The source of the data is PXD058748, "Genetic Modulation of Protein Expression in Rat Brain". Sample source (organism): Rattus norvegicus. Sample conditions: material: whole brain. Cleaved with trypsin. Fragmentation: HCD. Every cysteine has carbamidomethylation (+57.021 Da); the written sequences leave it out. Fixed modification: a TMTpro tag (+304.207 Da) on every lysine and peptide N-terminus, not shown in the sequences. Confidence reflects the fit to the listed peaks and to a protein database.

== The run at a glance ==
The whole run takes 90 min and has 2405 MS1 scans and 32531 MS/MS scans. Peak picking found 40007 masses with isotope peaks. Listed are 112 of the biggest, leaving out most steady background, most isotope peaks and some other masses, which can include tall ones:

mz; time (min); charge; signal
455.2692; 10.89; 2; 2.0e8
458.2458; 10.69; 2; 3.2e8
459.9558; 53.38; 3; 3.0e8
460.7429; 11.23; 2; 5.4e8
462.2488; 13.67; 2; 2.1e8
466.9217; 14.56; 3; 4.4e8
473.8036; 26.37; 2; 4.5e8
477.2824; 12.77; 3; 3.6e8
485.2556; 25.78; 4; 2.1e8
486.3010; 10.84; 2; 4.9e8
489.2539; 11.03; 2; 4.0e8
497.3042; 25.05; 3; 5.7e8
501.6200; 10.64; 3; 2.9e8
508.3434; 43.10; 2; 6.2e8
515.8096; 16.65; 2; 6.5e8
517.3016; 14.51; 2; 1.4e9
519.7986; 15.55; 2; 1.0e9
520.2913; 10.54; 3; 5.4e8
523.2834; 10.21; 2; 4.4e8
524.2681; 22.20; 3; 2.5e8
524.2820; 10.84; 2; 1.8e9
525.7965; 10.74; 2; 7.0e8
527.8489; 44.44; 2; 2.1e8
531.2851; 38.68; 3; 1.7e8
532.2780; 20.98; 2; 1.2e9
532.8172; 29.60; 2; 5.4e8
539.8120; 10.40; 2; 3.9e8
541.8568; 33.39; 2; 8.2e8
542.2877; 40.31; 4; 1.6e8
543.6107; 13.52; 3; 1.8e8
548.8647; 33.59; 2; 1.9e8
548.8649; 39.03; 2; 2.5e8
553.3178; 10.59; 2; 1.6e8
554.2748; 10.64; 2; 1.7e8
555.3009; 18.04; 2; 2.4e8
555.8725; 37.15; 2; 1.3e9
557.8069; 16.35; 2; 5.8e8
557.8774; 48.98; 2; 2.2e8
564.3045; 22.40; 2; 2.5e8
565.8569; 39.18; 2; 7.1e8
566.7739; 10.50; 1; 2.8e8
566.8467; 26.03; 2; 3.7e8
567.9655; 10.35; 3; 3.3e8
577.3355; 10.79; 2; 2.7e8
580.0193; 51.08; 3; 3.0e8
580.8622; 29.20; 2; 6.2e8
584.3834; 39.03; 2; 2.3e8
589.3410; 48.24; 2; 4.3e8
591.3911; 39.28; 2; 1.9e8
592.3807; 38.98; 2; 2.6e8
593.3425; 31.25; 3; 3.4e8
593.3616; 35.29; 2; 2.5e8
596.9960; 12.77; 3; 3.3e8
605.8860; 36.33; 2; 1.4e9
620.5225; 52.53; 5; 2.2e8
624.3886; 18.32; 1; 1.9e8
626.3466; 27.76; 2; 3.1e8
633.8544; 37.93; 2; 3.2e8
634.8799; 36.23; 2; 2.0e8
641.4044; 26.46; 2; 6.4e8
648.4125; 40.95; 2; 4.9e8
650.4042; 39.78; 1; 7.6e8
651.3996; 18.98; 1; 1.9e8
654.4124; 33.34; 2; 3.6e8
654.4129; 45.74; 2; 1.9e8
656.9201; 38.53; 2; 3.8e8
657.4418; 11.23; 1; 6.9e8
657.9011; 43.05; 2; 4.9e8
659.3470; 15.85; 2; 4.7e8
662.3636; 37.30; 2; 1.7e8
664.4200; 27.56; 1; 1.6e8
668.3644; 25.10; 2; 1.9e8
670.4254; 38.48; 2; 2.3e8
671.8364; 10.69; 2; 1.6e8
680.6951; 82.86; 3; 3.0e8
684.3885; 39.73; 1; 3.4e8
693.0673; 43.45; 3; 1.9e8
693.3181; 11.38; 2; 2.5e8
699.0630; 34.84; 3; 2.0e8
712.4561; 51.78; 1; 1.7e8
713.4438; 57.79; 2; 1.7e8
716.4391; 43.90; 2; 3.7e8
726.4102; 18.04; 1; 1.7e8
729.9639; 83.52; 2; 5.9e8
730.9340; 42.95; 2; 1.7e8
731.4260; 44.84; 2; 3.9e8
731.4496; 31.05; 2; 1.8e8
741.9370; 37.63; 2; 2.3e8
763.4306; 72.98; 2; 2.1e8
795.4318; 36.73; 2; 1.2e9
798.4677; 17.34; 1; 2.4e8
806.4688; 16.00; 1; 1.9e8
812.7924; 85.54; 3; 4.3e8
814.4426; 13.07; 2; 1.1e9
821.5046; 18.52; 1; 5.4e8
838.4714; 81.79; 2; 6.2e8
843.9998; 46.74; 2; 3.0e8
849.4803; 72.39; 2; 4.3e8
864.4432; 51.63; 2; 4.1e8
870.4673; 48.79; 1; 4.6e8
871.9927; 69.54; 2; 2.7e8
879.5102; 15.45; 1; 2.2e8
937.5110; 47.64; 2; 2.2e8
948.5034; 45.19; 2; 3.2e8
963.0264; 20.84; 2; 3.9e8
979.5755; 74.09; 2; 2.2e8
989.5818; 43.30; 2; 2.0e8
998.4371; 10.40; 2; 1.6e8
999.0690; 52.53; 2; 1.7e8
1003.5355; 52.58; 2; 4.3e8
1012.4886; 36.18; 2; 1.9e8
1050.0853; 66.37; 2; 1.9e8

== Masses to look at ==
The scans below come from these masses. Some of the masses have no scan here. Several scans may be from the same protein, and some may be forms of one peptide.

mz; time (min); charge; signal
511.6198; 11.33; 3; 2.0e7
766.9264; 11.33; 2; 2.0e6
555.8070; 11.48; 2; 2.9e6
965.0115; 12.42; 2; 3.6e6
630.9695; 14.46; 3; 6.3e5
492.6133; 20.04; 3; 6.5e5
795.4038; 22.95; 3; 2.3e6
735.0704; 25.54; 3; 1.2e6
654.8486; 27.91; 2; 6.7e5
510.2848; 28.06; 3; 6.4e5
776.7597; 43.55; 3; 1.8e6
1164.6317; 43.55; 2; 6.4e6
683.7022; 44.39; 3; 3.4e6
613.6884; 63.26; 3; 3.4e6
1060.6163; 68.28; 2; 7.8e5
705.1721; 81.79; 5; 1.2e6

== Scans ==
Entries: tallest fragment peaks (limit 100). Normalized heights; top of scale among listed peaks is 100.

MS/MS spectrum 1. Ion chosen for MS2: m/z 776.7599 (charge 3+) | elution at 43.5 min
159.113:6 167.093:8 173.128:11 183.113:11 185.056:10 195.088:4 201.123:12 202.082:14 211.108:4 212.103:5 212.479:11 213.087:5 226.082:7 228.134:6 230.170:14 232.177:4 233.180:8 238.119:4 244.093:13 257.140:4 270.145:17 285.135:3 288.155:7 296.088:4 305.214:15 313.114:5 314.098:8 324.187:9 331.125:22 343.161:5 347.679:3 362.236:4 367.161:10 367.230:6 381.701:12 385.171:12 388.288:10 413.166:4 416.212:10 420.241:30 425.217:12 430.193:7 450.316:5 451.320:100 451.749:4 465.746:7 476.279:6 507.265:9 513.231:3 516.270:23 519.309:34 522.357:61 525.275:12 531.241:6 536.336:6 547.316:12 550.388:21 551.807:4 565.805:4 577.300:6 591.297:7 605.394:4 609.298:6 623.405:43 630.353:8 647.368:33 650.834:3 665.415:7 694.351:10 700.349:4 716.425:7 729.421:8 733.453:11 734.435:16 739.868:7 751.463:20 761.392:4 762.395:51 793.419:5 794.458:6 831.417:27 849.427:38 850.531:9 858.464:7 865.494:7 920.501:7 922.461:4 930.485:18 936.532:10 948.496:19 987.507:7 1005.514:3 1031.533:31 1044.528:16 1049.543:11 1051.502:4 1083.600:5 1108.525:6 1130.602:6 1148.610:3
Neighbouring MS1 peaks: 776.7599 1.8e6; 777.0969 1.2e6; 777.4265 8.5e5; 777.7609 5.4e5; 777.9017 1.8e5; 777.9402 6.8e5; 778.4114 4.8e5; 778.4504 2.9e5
Peak assignments: y1 at 451.320 | y2 at 522.357 | y3 at 623.405 | y4 at 751.463 | y5 at 850.531 | y7^2+ at 547.316 | b1 at 420.241 | b2 at 519.309 | b3 at 647.368 | b4 at 762.395 | b5 at 849.427 | b6 at 948.496 | b7 at 1049.543 | b8 at 1148.610 | y3-H2O at 605.394 | y4-H2O at 733.453 | y4-NH3 at 734.435 | y4-H2O^2+ at 367.230 | b5-H2O at 831.417 | b6-H2O at 930.485 | b7-H2O at 1031.533 | b8-H2O at 1130.602 | a6 at 920.501 | VT-CO internal at 173.128 | VT-H2O internal at 183.113 | VT internal at 201.123 | SN internal at 202.082 | VQ internal at 228.134 | QD internal at 244.093 | SVT-H2O internal at 270.145 | SVT internal at 288.155 | QDS-H2O internal at 313.114 | QDS internal at 331.125 | VQD internal at 343.161 | VQDS internal at 430.193 | intact tag at 305.214
Proposed sequence: DVQDSVTVSNEVQTAK
Conf.: high
From: F-actin-capping protein subunit alpha-1 (Capza1, B2GUZ5)
Probably mixed in: GNAM(+15.99)VEEGHFAAEDVK (3+), giving b2 at 476.279 | y2 at 550.388 | y3 at 665.415 | b4 at 694.351 | b5 at 793.419 | y4 at 794.458 | y5 at 865.494 | b6 at 922.461 | y6 at 936.532 | b7 at 1051.502 | y7 at 1083.600 | b8 at 1108.525

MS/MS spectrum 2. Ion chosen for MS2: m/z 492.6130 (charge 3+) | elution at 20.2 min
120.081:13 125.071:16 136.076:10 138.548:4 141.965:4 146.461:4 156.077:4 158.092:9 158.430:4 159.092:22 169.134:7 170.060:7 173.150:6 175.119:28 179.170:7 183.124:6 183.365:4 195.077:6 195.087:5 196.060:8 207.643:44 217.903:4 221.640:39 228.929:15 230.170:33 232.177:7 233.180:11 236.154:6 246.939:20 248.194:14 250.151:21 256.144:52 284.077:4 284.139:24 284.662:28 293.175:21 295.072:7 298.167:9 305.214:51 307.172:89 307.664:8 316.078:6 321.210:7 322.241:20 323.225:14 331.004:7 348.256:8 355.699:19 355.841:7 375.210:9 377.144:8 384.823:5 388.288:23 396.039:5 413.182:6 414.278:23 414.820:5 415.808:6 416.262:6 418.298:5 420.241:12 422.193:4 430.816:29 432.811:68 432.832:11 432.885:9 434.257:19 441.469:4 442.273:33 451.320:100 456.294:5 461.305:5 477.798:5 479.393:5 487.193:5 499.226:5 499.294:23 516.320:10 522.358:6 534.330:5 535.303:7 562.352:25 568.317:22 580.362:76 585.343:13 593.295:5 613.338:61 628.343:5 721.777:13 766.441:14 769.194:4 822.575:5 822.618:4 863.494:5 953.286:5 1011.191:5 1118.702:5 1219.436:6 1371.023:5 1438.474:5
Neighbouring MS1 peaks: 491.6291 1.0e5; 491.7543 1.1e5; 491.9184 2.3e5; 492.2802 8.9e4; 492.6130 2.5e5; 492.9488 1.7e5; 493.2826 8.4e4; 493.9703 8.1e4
Peak assignments: y1 at 451.320 | y2 at 580.362 | y3 at 766.441 | y4 at 863.494 | b1 at 442.273 | b1^2+ at 221.640 | b2 at 499.294 | b2^2+ at 250.151 | b3 at 613.338 | b3^2+ at 307.172 | b4^2+ at 355.699 | y2-H2O at 562.352 | y3-NH3^2+ at 375.210 | b3-H2O^2+ at 298.167 | a1 at 414.278 | a3 at 585.343 | PWE internal at 413.182 | imm W at 159.092 | intact tag at 305.214
Proposed sequence: HGNPWEK
Conf.: high
From: Glycogen phosphorylase, liver form (Pygl, P09811)

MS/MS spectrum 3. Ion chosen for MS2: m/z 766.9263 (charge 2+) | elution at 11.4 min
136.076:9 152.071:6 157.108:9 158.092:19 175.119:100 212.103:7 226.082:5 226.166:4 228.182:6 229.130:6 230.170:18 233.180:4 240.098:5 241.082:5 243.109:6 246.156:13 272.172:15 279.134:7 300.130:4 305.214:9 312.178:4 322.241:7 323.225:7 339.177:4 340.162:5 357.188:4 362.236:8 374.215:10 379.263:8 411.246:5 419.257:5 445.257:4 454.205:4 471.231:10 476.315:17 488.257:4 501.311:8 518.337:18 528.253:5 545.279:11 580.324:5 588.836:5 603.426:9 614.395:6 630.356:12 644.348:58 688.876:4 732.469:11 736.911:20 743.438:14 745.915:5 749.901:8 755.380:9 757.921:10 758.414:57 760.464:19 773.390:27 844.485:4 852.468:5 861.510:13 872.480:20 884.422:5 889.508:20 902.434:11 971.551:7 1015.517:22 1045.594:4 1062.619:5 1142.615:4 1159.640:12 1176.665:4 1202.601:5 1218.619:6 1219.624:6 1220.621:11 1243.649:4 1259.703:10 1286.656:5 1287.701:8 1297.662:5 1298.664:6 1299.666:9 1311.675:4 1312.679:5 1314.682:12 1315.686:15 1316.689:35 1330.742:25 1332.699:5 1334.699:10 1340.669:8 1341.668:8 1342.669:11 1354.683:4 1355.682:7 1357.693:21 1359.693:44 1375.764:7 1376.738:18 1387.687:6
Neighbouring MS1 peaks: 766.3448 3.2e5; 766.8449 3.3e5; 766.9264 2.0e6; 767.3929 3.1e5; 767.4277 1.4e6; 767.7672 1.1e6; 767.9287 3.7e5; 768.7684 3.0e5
Peak assignments: y1 at 175.119 | y2 at 246.156 | y3 at 374.215 | y4 at 488.257 | y5 at 545.279 | y6 at 644.348 | y7 at 773.390 | y8 at 902.434 | y9 at 1015.517 | b1 at 362.236 | b2 at 518.337 | b4 at 760.464 | b5 at 889.508 | b5^2+ at 445.257 | b7 at 1045.594 | b8 at 1159.640 | b8^2+ at 580.324 | b9 at 1287.701 | y1-H2O at 157.108 | y1-NH3 at 158.092 | y2-NH3 at 229.130 | y3-NH3 at 357.188 | y4-NH3 at 471.231 | y5-NH3 at 528.253 | y7-H2O at 755.380 | y8-H2O at 884.422 | b2-NH3 at 501.311 | b3-NH3 at 614.395 | b4-NH3 at 743.438 | b5-NH3 at 872.480 | b6-NH3 at 971.551 | b8-NH3 at 1142.615 | a3 at 603.426 | a4 at 732.469 | a5 at 861.510 | a9 at 1259.703 | precursor-H2O^2+ at 757.921 | precursor-NH3^2+ at 758.414 | NQ internal at 243.109 | GNQ internal at 300.130 | intact tag at 305.214
Proposed sequence: GRLEEVGNQAR
Conf.: high
From: Apolipoprotein E (Apoe, P02650)

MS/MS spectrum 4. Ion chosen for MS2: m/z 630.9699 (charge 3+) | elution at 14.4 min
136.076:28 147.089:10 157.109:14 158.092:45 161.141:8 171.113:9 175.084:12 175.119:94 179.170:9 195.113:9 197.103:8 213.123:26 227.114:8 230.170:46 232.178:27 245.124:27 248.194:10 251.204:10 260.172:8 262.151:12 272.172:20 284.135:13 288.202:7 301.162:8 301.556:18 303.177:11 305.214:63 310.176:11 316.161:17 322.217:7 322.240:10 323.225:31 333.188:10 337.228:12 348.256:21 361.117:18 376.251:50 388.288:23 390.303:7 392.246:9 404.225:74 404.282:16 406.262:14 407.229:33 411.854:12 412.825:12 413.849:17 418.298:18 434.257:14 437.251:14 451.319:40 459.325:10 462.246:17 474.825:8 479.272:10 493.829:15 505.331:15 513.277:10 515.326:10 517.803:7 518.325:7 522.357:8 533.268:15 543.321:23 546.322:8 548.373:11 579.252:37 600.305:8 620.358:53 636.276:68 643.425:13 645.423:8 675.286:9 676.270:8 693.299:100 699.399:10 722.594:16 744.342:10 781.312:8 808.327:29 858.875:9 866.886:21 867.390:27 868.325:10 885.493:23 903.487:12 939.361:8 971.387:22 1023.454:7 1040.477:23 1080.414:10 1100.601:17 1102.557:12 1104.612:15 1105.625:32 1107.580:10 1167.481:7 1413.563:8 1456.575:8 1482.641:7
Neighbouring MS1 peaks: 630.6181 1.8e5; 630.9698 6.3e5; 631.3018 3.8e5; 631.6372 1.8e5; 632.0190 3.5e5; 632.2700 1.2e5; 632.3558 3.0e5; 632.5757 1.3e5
Peak assignments: y1 at 175.119 | y2 at 262.151 | y3 at 333.188 | y4 at 404.225 | y5 at 533.268 | y6 at 693.299 | y7 at 808.327 | y8 at 971.387 | y11^2+ at 636.276 | b1 at 418.298 | b2 at 505.331 | b3 at 620.358 | b10^2+ at 744.342 | y1-H2O at 157.109 | y1-NH3 at 158.092 | y2-NH3 at 245.124 | y3-NH3 at 316.161 | y6-H2O at 675.286 | y6-NH3 at 676.270 | y10-NH3 at 1167.481 | y13-NH3 at 1456.575 | b6-NH3 at 903.487 | a1 at 390.303 | SGR internal at 301.162 | CEA internal at 361.117 | imm Y at 136.076 | intact tag at 305.214
Proposed sequence: LSDSGRYDCEAASR
Conf.: high
From: Neural cell adhesion molecule 2 (Ncam2, Q6RKB3)

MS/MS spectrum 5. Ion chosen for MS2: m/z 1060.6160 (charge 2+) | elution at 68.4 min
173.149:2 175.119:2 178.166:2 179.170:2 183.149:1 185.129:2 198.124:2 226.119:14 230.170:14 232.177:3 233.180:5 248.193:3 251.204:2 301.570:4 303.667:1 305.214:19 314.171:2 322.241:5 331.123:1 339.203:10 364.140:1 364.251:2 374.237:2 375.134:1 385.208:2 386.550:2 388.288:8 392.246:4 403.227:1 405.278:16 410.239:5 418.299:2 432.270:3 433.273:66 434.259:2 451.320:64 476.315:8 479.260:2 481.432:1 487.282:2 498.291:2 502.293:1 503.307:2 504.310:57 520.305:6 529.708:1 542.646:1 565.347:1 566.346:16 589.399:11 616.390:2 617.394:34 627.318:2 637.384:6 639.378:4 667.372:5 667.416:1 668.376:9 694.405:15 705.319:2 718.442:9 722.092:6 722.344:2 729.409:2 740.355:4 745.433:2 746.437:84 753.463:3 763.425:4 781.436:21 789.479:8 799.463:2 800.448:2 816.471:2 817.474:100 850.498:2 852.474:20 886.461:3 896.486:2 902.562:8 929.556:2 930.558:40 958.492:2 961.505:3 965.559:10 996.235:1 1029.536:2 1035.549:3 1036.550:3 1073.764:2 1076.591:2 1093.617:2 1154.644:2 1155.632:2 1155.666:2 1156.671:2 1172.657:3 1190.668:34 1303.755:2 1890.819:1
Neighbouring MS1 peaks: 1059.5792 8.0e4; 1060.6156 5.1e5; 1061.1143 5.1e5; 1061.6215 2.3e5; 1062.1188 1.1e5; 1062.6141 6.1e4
Peak assignments: y1 at 451.320 | y2 at 566.346 | y3 at 637.384 | y4 at 694.405 | y5 at 781.436 | y6 at 852.474 | y7 at 965.559 | y8 at 1093.617 | y9 at 1190.668 | y10 at 1303.755 | b1 at 433.273 | b2 at 504.310 | b3 at 617.394 | b4 at 746.437 | b5 at 817.474 | b6 at 930.558 | b8 at 1155.666 | y5-H2O at 763.425 | y8-NH3 at 1076.591 | y9-H2O at 1172.657 | b2-NH3 at 487.282 | b4-NH3 at 729.409 | b5-H2O at 799.463 | b5-NH3 at 800.448 | a1 at 405.278 | a2 at 476.315 | a3 at 589.399 | a4 at 718.442 | a5 at 789.479 | a6 at 902.562 | AL internal at 185.129 | PQ-CO internal at 198.124 | PQ internal at 226.119 | ALE internal at 314.171 | SGAD internal at 331.123 | LPQ internal at 339.203 | ALEA internal at 385.208 | ALPQ internal at 410.239 | intact tag at 305.214 | b8 M+1 at 1156.671
Proposed sequence: QALEALPQLASGADK
Conf.: high
From: Exocyst complex component 2 (Exoc2, O54921)

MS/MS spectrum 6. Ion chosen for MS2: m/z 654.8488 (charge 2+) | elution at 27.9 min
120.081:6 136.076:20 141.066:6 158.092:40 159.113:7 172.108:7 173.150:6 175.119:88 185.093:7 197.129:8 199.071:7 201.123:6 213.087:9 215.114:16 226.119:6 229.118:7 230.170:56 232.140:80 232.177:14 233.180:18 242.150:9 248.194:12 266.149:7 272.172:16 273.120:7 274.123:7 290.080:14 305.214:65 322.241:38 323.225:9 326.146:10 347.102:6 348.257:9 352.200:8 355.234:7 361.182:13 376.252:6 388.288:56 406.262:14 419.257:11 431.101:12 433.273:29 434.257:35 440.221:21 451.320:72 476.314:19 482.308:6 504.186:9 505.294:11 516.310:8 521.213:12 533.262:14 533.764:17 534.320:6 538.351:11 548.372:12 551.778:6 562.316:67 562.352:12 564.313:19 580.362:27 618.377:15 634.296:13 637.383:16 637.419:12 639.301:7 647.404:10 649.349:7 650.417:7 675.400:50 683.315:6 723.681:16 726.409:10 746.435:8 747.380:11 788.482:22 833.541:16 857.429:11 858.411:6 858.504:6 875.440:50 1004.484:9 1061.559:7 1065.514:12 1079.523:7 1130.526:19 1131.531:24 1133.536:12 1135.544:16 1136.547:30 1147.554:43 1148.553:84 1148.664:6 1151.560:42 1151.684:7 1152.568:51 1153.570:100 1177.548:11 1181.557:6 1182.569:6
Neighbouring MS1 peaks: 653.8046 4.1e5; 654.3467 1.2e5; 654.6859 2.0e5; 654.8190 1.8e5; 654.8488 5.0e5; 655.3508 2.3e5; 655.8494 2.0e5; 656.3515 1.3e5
Peak assignments: y1 at 175.119 | y2 at 232.140 | y3 at 361.182 | y4 at 521.213 | y5 at 634.296 | y6 at 747.380 | y7 at 875.440 | b1 at 434.257 | b2 at 562.316 | b3 at 675.400 | b4 at 788.482 | y1-NH3 at 158.092 | y2-NH3 at 215.114 | y4-NH3 at 504.186 | y7-H2O at 857.429 | y7-NH3 at 858.411 | a1 at 406.262 | a2 at 534.320 | a3 at 647.404 | CEG internal at 347.102 | QLL internal at 355.234 | intact tag at 305.214
Proposed sequence: EQLLCEGR
Conf.: high
From: SIN3 transcription regulator family member B (Sin3b, A0ABK0LBX2)

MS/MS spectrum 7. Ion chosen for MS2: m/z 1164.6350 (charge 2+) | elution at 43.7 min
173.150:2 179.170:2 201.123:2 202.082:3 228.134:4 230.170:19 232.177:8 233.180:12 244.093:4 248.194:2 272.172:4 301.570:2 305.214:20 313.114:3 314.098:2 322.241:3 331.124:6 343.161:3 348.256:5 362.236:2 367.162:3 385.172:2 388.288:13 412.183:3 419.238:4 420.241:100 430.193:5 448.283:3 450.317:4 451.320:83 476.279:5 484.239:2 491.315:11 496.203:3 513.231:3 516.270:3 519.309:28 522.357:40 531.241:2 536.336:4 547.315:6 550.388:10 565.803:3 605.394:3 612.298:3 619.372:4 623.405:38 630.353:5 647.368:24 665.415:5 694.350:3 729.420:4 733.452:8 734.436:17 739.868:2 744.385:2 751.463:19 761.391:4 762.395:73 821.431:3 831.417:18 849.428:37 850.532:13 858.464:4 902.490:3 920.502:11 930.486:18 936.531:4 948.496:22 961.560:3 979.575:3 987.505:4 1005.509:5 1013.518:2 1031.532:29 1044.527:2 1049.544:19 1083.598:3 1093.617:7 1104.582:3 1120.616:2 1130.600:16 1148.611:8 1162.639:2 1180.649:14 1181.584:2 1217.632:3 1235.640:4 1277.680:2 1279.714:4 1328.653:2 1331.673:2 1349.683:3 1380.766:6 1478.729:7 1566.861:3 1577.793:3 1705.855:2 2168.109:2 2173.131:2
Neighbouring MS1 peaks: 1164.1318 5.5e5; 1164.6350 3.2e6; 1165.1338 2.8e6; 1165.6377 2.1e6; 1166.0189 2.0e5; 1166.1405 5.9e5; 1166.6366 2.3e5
The same neutral mass as scan 1, at another charge and at about the same time. Recurring here: that scan's b6, b7, b8, y1, y2, y3, y4 and y5.
Peak assignments: y1 at 451.320 | y2 at 522.357 | y3 at 623.405 | y4 at 751.463 | y5 at 850.532 | y6 at 979.575 | y7 at 1093.617 | y8 at 1180.649 | y9 at 1279.714 | y10 at 1380.766 | y12 at 1566.861 | b1 at 420.241 | b2 at 519.309 | b3 at 647.368 | b4 at 762.395 | b5 at 849.428 | b6 at 948.496 | b7 at 1049.544 | b8 at 1148.611 | b9 at 1235.640 | b10 at 1349.683 | b11 at 1478.729 | b12 at 1577.793 | b13 at 1705.855 | y3-H2O at 605.394 | y4-H2O at 733.452 | y4-NH3 at 734.436 | y6-H2O at 961.560 | y8-H2O at 1162.639 | b4-H2O at 744.385 | b5-H2O at 831.417 | b6-H2O at 930.486 | b7-H2O at 1031.532 | b8-H2O at 1130.600 | b9-H2O at 1217.632 | b10-H2O at 1331.673 | a2 at 491.315 | a3 at 619.372 | a5 at 821.431 | a6 at 920.502 | a8 at 1120.616 | VT internal at 201.123 | SN internal at 202.082 | VQ internal at 228.134 | QD internal at 244.093 | QDS-H2O internal at 313.114 | QDS internal at 331.124 | VQD internal at 343.161 | VQDS internal at 430.193 | intact tag at 305.214
Proposed sequence: DVQDSVTVSNEVQTAK
Conf.: high
From: F-actin-capping protein subunit alpha-1 (Capza1, B2GUZ5)

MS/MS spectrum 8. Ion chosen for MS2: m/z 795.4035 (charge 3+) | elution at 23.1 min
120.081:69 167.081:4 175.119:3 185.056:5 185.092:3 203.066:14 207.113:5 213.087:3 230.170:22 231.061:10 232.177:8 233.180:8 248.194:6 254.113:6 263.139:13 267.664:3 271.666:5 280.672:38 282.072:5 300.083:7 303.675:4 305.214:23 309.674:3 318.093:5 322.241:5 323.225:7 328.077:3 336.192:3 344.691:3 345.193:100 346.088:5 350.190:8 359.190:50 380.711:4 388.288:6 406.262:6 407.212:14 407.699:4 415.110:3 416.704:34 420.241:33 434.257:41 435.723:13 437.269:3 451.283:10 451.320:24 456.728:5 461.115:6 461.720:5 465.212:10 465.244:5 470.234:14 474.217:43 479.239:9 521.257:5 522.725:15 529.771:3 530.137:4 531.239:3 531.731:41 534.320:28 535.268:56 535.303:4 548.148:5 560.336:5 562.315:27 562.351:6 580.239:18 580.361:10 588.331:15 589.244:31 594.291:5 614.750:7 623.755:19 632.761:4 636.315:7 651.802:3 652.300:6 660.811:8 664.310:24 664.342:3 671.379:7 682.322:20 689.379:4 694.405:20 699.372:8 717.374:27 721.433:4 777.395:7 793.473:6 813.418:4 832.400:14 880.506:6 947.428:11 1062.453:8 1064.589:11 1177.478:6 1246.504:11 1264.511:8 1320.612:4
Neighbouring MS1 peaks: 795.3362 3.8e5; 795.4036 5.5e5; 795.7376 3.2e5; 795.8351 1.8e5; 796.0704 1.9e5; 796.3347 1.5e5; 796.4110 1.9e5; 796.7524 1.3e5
Peak assignments: y1 at 451.320 | y2 at 580.361 | y3 at 694.405 | y4 at 793.473 | y5 at 880.506 | y7 at 1064.589 | b1 at 434.257 | b2 at 562.315 | b3 at 699.372 | b3^2+ at 350.190 | b4 at 813.418 | b4^2+ at 407.212 | b5^2+ at 435.723 | b6^2+ at 479.239 | b9 at 1320.612 | b9^2+ at 660.811 | y2-H2O at 562.351 | y12-H2O^2+ at 777.395 | b6-H2O^2+ at 470.234 | b8-H2O^2+ at 594.291 | b9-H2O^2+ at 651.802 | b9-NH3^2+ at 652.300 | a1 at 406.262 | a2 at 534.320 | a3 at 671.379 | imm F at 120.081 | intact tag at 305.214
Proposed sequence: EQHNGSFTDPSSVNEK
Conf.: high
From: Vacuole membrane protein 1 (Vmp1, Q91ZQ0)

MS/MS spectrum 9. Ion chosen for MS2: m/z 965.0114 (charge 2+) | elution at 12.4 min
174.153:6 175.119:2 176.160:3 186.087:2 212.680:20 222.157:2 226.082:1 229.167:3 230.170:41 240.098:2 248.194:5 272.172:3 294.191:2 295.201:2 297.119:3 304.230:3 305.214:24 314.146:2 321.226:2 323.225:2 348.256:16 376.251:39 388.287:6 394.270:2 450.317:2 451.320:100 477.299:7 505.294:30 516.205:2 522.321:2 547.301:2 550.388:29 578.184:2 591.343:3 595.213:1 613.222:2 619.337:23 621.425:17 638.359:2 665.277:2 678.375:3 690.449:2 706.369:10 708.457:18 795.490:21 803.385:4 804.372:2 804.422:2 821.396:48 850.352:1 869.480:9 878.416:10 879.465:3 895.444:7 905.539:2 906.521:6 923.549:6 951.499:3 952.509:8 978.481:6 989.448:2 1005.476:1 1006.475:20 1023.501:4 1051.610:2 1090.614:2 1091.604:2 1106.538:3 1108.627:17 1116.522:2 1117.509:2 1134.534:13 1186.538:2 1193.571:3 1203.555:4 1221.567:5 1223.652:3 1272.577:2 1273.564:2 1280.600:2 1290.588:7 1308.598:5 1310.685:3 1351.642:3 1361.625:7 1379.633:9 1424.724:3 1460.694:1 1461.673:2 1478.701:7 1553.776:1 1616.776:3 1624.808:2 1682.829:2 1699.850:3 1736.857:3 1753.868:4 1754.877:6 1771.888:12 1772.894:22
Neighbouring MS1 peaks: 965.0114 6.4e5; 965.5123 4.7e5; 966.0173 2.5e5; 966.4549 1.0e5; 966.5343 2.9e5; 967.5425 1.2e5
Peak assignments: y1 at 451.320 | y2 at 550.388 | y3 at 621.425 | y4 at 708.457 | y5 at 795.490 | y6 at 923.549 | y7 at 1051.610 | y8 at 1108.627 | y9 at 1223.652 | y10 at 1310.685 | y11 at 1424.724 | y12 at 1553.776 | b1 at 376.251 | b2 at 505.294 | b3 at 619.337 | b4 at 706.369 | b5 at 821.396 | b6 at 878.416 | b7 at 1006.475 | b8 at 1134.534 | b9 at 1221.567 | b10 at 1308.598 | b11 at 1379.633 | b12 at 1478.701 | y4-H2O at 690.449 | y6-H2O at 905.539 | y6-NH3 at 906.521 | y8-H2O at 1090.614 | y8-NH3 at 1091.604 | b5-H2O at 803.385 | b5-NH3 at 804.372 | b7-NH3 at 989.448 | b8-H2O at 1116.522 | b8-NH3 at 1117.509 | b9-H2O at 1203.555 | b10-H2O at 1290.588 | b11-H2O at 1361.625 | b12-H2O at 1460.694 | b12-NH3 at 1461.673 | a1 at 348.256 | a2 at 477.299 | a3 at 591.343 | a4 at 678.375 | a7 at 978.481 | a8 at 1106.538 | a9 at 1193.571 | a10 at 1280.600 | a11 at 1351.642 | GQ internal at 186.087 | GQQ internal at 314.146 | intact tag at 305.214
Proposed sequence: AENSDGQQSSAVK
Conf.: high
From: MICOS complex subunit Mic25 (Chchd6, D4A7N1)

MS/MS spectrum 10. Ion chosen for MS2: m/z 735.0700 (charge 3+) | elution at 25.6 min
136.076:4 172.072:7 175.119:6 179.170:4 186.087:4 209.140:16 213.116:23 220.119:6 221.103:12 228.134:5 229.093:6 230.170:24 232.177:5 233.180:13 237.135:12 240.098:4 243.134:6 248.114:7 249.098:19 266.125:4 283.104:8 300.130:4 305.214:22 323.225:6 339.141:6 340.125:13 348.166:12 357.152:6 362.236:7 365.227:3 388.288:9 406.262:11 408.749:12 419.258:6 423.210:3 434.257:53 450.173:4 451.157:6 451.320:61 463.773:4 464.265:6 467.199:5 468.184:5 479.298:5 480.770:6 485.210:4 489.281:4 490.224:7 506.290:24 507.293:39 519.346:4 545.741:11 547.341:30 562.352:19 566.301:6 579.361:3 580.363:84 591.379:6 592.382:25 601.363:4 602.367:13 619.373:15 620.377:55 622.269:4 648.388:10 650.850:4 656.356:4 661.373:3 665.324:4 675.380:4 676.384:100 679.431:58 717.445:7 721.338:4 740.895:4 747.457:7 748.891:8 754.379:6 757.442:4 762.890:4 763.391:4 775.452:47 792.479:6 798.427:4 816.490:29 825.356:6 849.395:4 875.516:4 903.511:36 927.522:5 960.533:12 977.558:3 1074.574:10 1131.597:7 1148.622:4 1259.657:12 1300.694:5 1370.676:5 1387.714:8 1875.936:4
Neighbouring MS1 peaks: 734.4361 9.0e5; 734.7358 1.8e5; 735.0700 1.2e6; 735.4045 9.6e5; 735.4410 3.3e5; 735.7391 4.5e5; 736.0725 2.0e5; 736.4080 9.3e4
Peak assignments: y1 at 451.320 | y2 at 580.363 | y3 at 679.431 | y4 at 816.490 | y4^2+ at 408.749 | y9 at 1300.694 | y9^2+ at 650.850 | b1 at 434.257 | b2 at 547.341 | b3 at 676.384 | b4 at 775.452 | b5 at 903.511 | b6 at 960.533 | b7 at 1074.574 | b8 at 1131.597 | b9 at 1259.657 | b10 at 1387.714 | b11^2+ at 762.890 | y2-H2O at 562.352 | y5-NH3 at 927.522 | y5-H2O^2+ at 463.773 | y5-NH3^2+ at 464.265 | b4-H2O at 757.442 | b10-NH3 at 1370.676 | b11-NH3^2+ at 754.379 | a1 at 406.262 | a2 at 519.346 | a3 at 648.388 | a4 at 747.457 | a5 at 875.516 | GN internal at 172.072 | QG internal at 186.087 | HV-CO internal at 209.140 | VQ internal at 228.134 | GNG internal at 229.093 | HV internal at 237.135 | LE internal at 243.134 | QH internal at 266.125 | QGN internal at 300.130 | QGNG internal at 357.152 | intact tag at 305.214 | b11^2+ M+1 at 763.391
Proposed sequence: ELEVQGNGQQHVEK
Conf.: high
From: Plexin-A2 (Plxna2, D3ZWP6)

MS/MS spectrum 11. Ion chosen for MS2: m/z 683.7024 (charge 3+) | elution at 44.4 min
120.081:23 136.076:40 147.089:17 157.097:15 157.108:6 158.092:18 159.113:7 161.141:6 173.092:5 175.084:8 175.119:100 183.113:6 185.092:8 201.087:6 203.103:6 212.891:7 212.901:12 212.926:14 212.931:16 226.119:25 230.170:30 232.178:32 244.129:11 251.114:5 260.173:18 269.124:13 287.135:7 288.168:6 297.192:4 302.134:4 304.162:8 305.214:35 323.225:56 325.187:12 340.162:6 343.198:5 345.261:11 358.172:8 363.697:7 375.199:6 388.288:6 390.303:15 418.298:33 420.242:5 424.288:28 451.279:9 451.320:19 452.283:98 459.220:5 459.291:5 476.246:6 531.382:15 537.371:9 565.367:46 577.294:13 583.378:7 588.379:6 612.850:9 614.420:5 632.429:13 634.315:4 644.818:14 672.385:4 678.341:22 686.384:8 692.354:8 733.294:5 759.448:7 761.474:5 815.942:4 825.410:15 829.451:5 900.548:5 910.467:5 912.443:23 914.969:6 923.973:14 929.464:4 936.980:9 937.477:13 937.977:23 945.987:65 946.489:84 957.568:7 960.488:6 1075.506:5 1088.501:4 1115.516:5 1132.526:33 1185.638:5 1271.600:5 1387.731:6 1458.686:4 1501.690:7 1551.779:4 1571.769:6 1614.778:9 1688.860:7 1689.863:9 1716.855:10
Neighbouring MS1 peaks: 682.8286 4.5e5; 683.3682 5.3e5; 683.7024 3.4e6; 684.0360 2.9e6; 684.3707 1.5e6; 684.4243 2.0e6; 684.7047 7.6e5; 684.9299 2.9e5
Peak assignments: y1 at 175.119 | y2 at 304.162 | y3 at 375.199 | y4 at 476.246 | y5 at 577.294 | y6 at 678.341 | y7 at 825.410 | y8 at 912.443 | y9 at 1075.506 | y10 at 1132.526 | y11^2+ at 644.818 | b1 at 418.298 | b2 at 531.382 | b3 at 632.429 | b4 at 761.474 | b5^2+ at 459.291 | b8^2+ at 612.850 | b9^2+ at 686.384 | y1-H2O at 157.108 | y1-NH3 at 158.092 | y2-NH3 at 287.135 | y3-NH3 at 358.172 | y4-NH3 at 459.220 | y11-NH3 at 1271.600 | y13-NH3 at 1501.690 | y14-NH3 at 1614.778 | b3-H2O at 614.420 | b5-NH3 at 900.548 | b6-NH3 at 957.568 | a1 at 390.303 | TAE internal at 302.134 | imm F at 120.081 | imm Y at 136.076 | intact tag at 305.214
Proposed sequence: ILTERGYSFTTTAER
Conf.: high
From: Actin, cytoplasmic 2 (Actg1, P63259) (or a close relative)

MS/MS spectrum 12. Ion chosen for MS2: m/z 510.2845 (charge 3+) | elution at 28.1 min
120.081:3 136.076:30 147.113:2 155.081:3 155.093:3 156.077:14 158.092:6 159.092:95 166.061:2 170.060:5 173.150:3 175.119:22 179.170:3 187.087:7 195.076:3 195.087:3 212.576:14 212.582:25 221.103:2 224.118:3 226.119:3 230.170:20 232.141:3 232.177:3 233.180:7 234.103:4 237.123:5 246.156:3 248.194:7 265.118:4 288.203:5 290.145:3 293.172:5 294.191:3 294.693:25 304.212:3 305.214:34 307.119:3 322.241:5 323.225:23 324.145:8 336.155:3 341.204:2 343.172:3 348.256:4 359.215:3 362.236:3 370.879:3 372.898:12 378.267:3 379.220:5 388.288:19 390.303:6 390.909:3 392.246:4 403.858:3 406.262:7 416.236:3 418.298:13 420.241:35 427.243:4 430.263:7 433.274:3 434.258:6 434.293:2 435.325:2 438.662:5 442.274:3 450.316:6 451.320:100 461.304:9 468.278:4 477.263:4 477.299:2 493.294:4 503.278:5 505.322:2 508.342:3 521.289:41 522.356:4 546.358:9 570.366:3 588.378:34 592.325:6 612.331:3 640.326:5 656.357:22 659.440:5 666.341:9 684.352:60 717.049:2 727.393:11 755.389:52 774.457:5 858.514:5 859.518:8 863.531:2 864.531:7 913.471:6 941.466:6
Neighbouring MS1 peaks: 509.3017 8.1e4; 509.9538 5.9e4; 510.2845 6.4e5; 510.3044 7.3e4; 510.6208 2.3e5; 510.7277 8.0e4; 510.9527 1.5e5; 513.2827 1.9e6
Peak assignments: y1 at 451.320 | y2 at 588.378 | y2^2+ at 294.693 | y3 at 774.457 | b1 at 420.241 | b2 at 521.289 | b3 at 684.352 | b4 at 755.389 | b5 at 941.466 | y1-NH3 at 434.293 | y2-H2O at 570.366 | y3-NH3^2+ at 379.220 | b2-H2O at 503.278 | b3-H2O at 666.341 | a1 at 392.246 | a2 at 493.294 | a3 at 656.357 | a4 at 727.393 | a5 at 913.471 | TY-CO internal at 237.123 | TY internal at 265.118 | WH internal at 324.145 | TYA internal at 336.155 | imm Y at 136.076 | imm W at 159.092 | intact tag at 305.214
Proposed sequence: DTYAWHK
Conf.: high
From: Phosphatidylinositol 3,4,5-trisphosphate 5-phosphatase 2 (Inppl1, Q9WVR3)

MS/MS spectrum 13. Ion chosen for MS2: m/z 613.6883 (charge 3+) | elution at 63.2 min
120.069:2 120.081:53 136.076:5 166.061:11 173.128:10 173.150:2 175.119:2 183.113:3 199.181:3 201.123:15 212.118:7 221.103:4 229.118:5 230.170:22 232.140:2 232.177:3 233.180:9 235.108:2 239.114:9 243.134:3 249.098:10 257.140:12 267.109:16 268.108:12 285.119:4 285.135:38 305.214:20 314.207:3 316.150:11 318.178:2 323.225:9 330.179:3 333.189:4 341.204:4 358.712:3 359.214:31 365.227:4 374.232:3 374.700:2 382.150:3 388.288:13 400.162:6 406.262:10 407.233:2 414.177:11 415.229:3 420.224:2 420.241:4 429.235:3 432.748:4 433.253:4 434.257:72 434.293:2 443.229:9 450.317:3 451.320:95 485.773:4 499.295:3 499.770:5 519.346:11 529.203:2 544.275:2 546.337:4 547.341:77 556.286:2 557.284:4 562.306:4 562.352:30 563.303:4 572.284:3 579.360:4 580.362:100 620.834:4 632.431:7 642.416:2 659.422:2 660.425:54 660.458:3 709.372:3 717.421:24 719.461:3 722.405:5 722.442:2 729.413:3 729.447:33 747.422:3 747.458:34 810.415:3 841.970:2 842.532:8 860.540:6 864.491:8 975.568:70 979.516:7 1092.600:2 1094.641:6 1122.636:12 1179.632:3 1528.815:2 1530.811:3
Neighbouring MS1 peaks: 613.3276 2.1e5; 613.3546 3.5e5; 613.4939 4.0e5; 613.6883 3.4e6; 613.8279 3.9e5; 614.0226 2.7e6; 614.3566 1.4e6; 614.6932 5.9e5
Peak assignments: y1 at 451.320 | y2 at 580.362 | y3 at 717.421 | y3^2+ at 359.214 | y4 at 864.491 | y4^2+ at 432.748 | y5 at 979.516 | y6 at 1092.600 | y7 at 1179.632 | b1 at 434.257 | b2 at 547.341 | b3 at 660.425 | b4 at 747.458 | b5 at 860.540 | b6 at 975.568 | b7 at 1122.636 | y1-NH3 at 434.293 | y2-H2O at 562.352 | b3-H2O at 642.416 | b4-H2O at 729.447 | b5-H2O at 842.532 | a1 at 406.262 | a2 at 519.346 | a3 at 632.431 | a4 at 719.461 | a7 at 1094.641 | LS-CO internal at 173.128 | LS-H2O internal at 183.113 | LS internal at 201.123 | LD internal at 229.118 | HE-CO internal at 239.114 | HE-H2O internal at 249.098 | FH-CO internal at 257.140 | HE internal at 267.109 | FH internal at 285.135 | LLS internal at 314.207 | SLD internal at 316.150 | DFH internal at 400.162 | FHE internal at 414.177 | LSLD internal at 429.235 | DFHE internal at 529.203 | imm F at 120.081 | intact tag at 305.214
Proposed sequence: ELLSLDFHEK
Conf.: high
From: Prolyl 3-hydroxylase OGFOD1 (Ogfod1, A0ABK0M6J4)

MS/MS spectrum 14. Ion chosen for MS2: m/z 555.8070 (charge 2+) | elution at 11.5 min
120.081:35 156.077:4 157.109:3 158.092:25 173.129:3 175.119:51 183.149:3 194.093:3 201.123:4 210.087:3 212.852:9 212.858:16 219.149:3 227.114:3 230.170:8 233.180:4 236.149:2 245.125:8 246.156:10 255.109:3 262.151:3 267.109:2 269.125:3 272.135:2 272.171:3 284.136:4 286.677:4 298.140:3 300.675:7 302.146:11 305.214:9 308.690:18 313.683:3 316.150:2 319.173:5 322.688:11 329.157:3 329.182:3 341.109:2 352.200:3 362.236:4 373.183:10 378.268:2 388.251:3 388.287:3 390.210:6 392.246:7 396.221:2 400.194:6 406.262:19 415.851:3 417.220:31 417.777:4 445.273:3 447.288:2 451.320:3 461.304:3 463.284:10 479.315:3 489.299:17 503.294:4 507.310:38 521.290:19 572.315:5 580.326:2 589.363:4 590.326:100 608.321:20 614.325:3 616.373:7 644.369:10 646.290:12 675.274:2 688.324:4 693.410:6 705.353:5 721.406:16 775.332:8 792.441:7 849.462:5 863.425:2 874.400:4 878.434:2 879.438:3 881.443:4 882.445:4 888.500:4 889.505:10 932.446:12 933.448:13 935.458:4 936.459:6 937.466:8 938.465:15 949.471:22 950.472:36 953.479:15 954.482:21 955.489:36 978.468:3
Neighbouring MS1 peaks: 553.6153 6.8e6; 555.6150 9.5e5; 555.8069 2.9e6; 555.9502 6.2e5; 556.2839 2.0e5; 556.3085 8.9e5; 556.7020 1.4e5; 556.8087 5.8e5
Peak assignments: y1 at 175.119 | y2 at 262.151 | y3 at 319.173 | y4 at 390.210 | y5 at 503.294 | y6 at 590.326 | y7 at 705.353 | b1 at 406.262 | b2 at 521.290 | b3 at 608.321 | b4 at 721.406 | b5 at 792.441 | b6 at 849.462 | y1-H2O at 157.109 | y1-NH3 at 158.092 | y2-NH3 at 245.125 | y3-NH3 at 302.146 | y4-NH3 at 373.183 | y6-H2O at 572.315 | y7-NH3 at 688.324 | a1 at 378.268 | a3 at 580.326 | a4 at 693.410 | DSL-H2O internal at 298.140 | DSL internal at 316.150 | SLAG internal at 329.182 | intact tag at 305.214
Proposed sequence: TDSLAGSR
Conf.: high
From: Ataxin-1 (Atxn1, Q63540)
Probably mixed in: TTHFVEGGDAGNR (3+), giving y4 at 417.220 | b2 at 507.310 | b3 at 644.369 | y7 at 646.290 | y8 at 775.332 | y9 at 874.400

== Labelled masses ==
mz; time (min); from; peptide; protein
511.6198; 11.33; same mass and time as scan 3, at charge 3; GRLEEVGNQAR; Apoe
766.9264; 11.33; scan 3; GRLEEVGNQAR; Apoe
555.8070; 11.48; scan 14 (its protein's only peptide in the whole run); TDSLAGSR; Atxn1 (rests on one peptide)
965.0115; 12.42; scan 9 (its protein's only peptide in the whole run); AENSDGQQSSAVK; Chchd6 (rests on one peptide)
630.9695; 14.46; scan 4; LSDSGRYDCEAASR; Ncam2
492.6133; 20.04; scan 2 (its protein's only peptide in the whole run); HGNPWEK; Pygl (rests on one peptide)
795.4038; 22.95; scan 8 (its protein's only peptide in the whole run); EQHNGSFTDPSSVNEK; Vmp1 (rests on one peptide)
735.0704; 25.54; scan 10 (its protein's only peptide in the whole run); ELEVQGNGQQHVEK; Plxna2 (rests on one peptide)
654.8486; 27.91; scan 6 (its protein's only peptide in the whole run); EQLLCEGR; Sin3b (rests on one peptide)
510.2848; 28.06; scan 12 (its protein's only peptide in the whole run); DTYAWHK; Inppl1 (rests on one peptide)
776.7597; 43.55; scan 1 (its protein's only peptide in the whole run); DVQDSVTVSNEVQTAK; Capza1 (rests on one peptide)
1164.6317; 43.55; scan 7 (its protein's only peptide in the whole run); DVQDSVTVSNEVQTAK; Capza1 (rests on one peptide)
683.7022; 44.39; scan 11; ILTERGYSFTTTAER; Actg1 (or a close relative)
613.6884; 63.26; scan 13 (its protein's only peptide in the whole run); ELLSLDFHEK; Ogfod1 (rests on one peptide)
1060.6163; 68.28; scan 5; QALEALPQLASGADK; Exoc2
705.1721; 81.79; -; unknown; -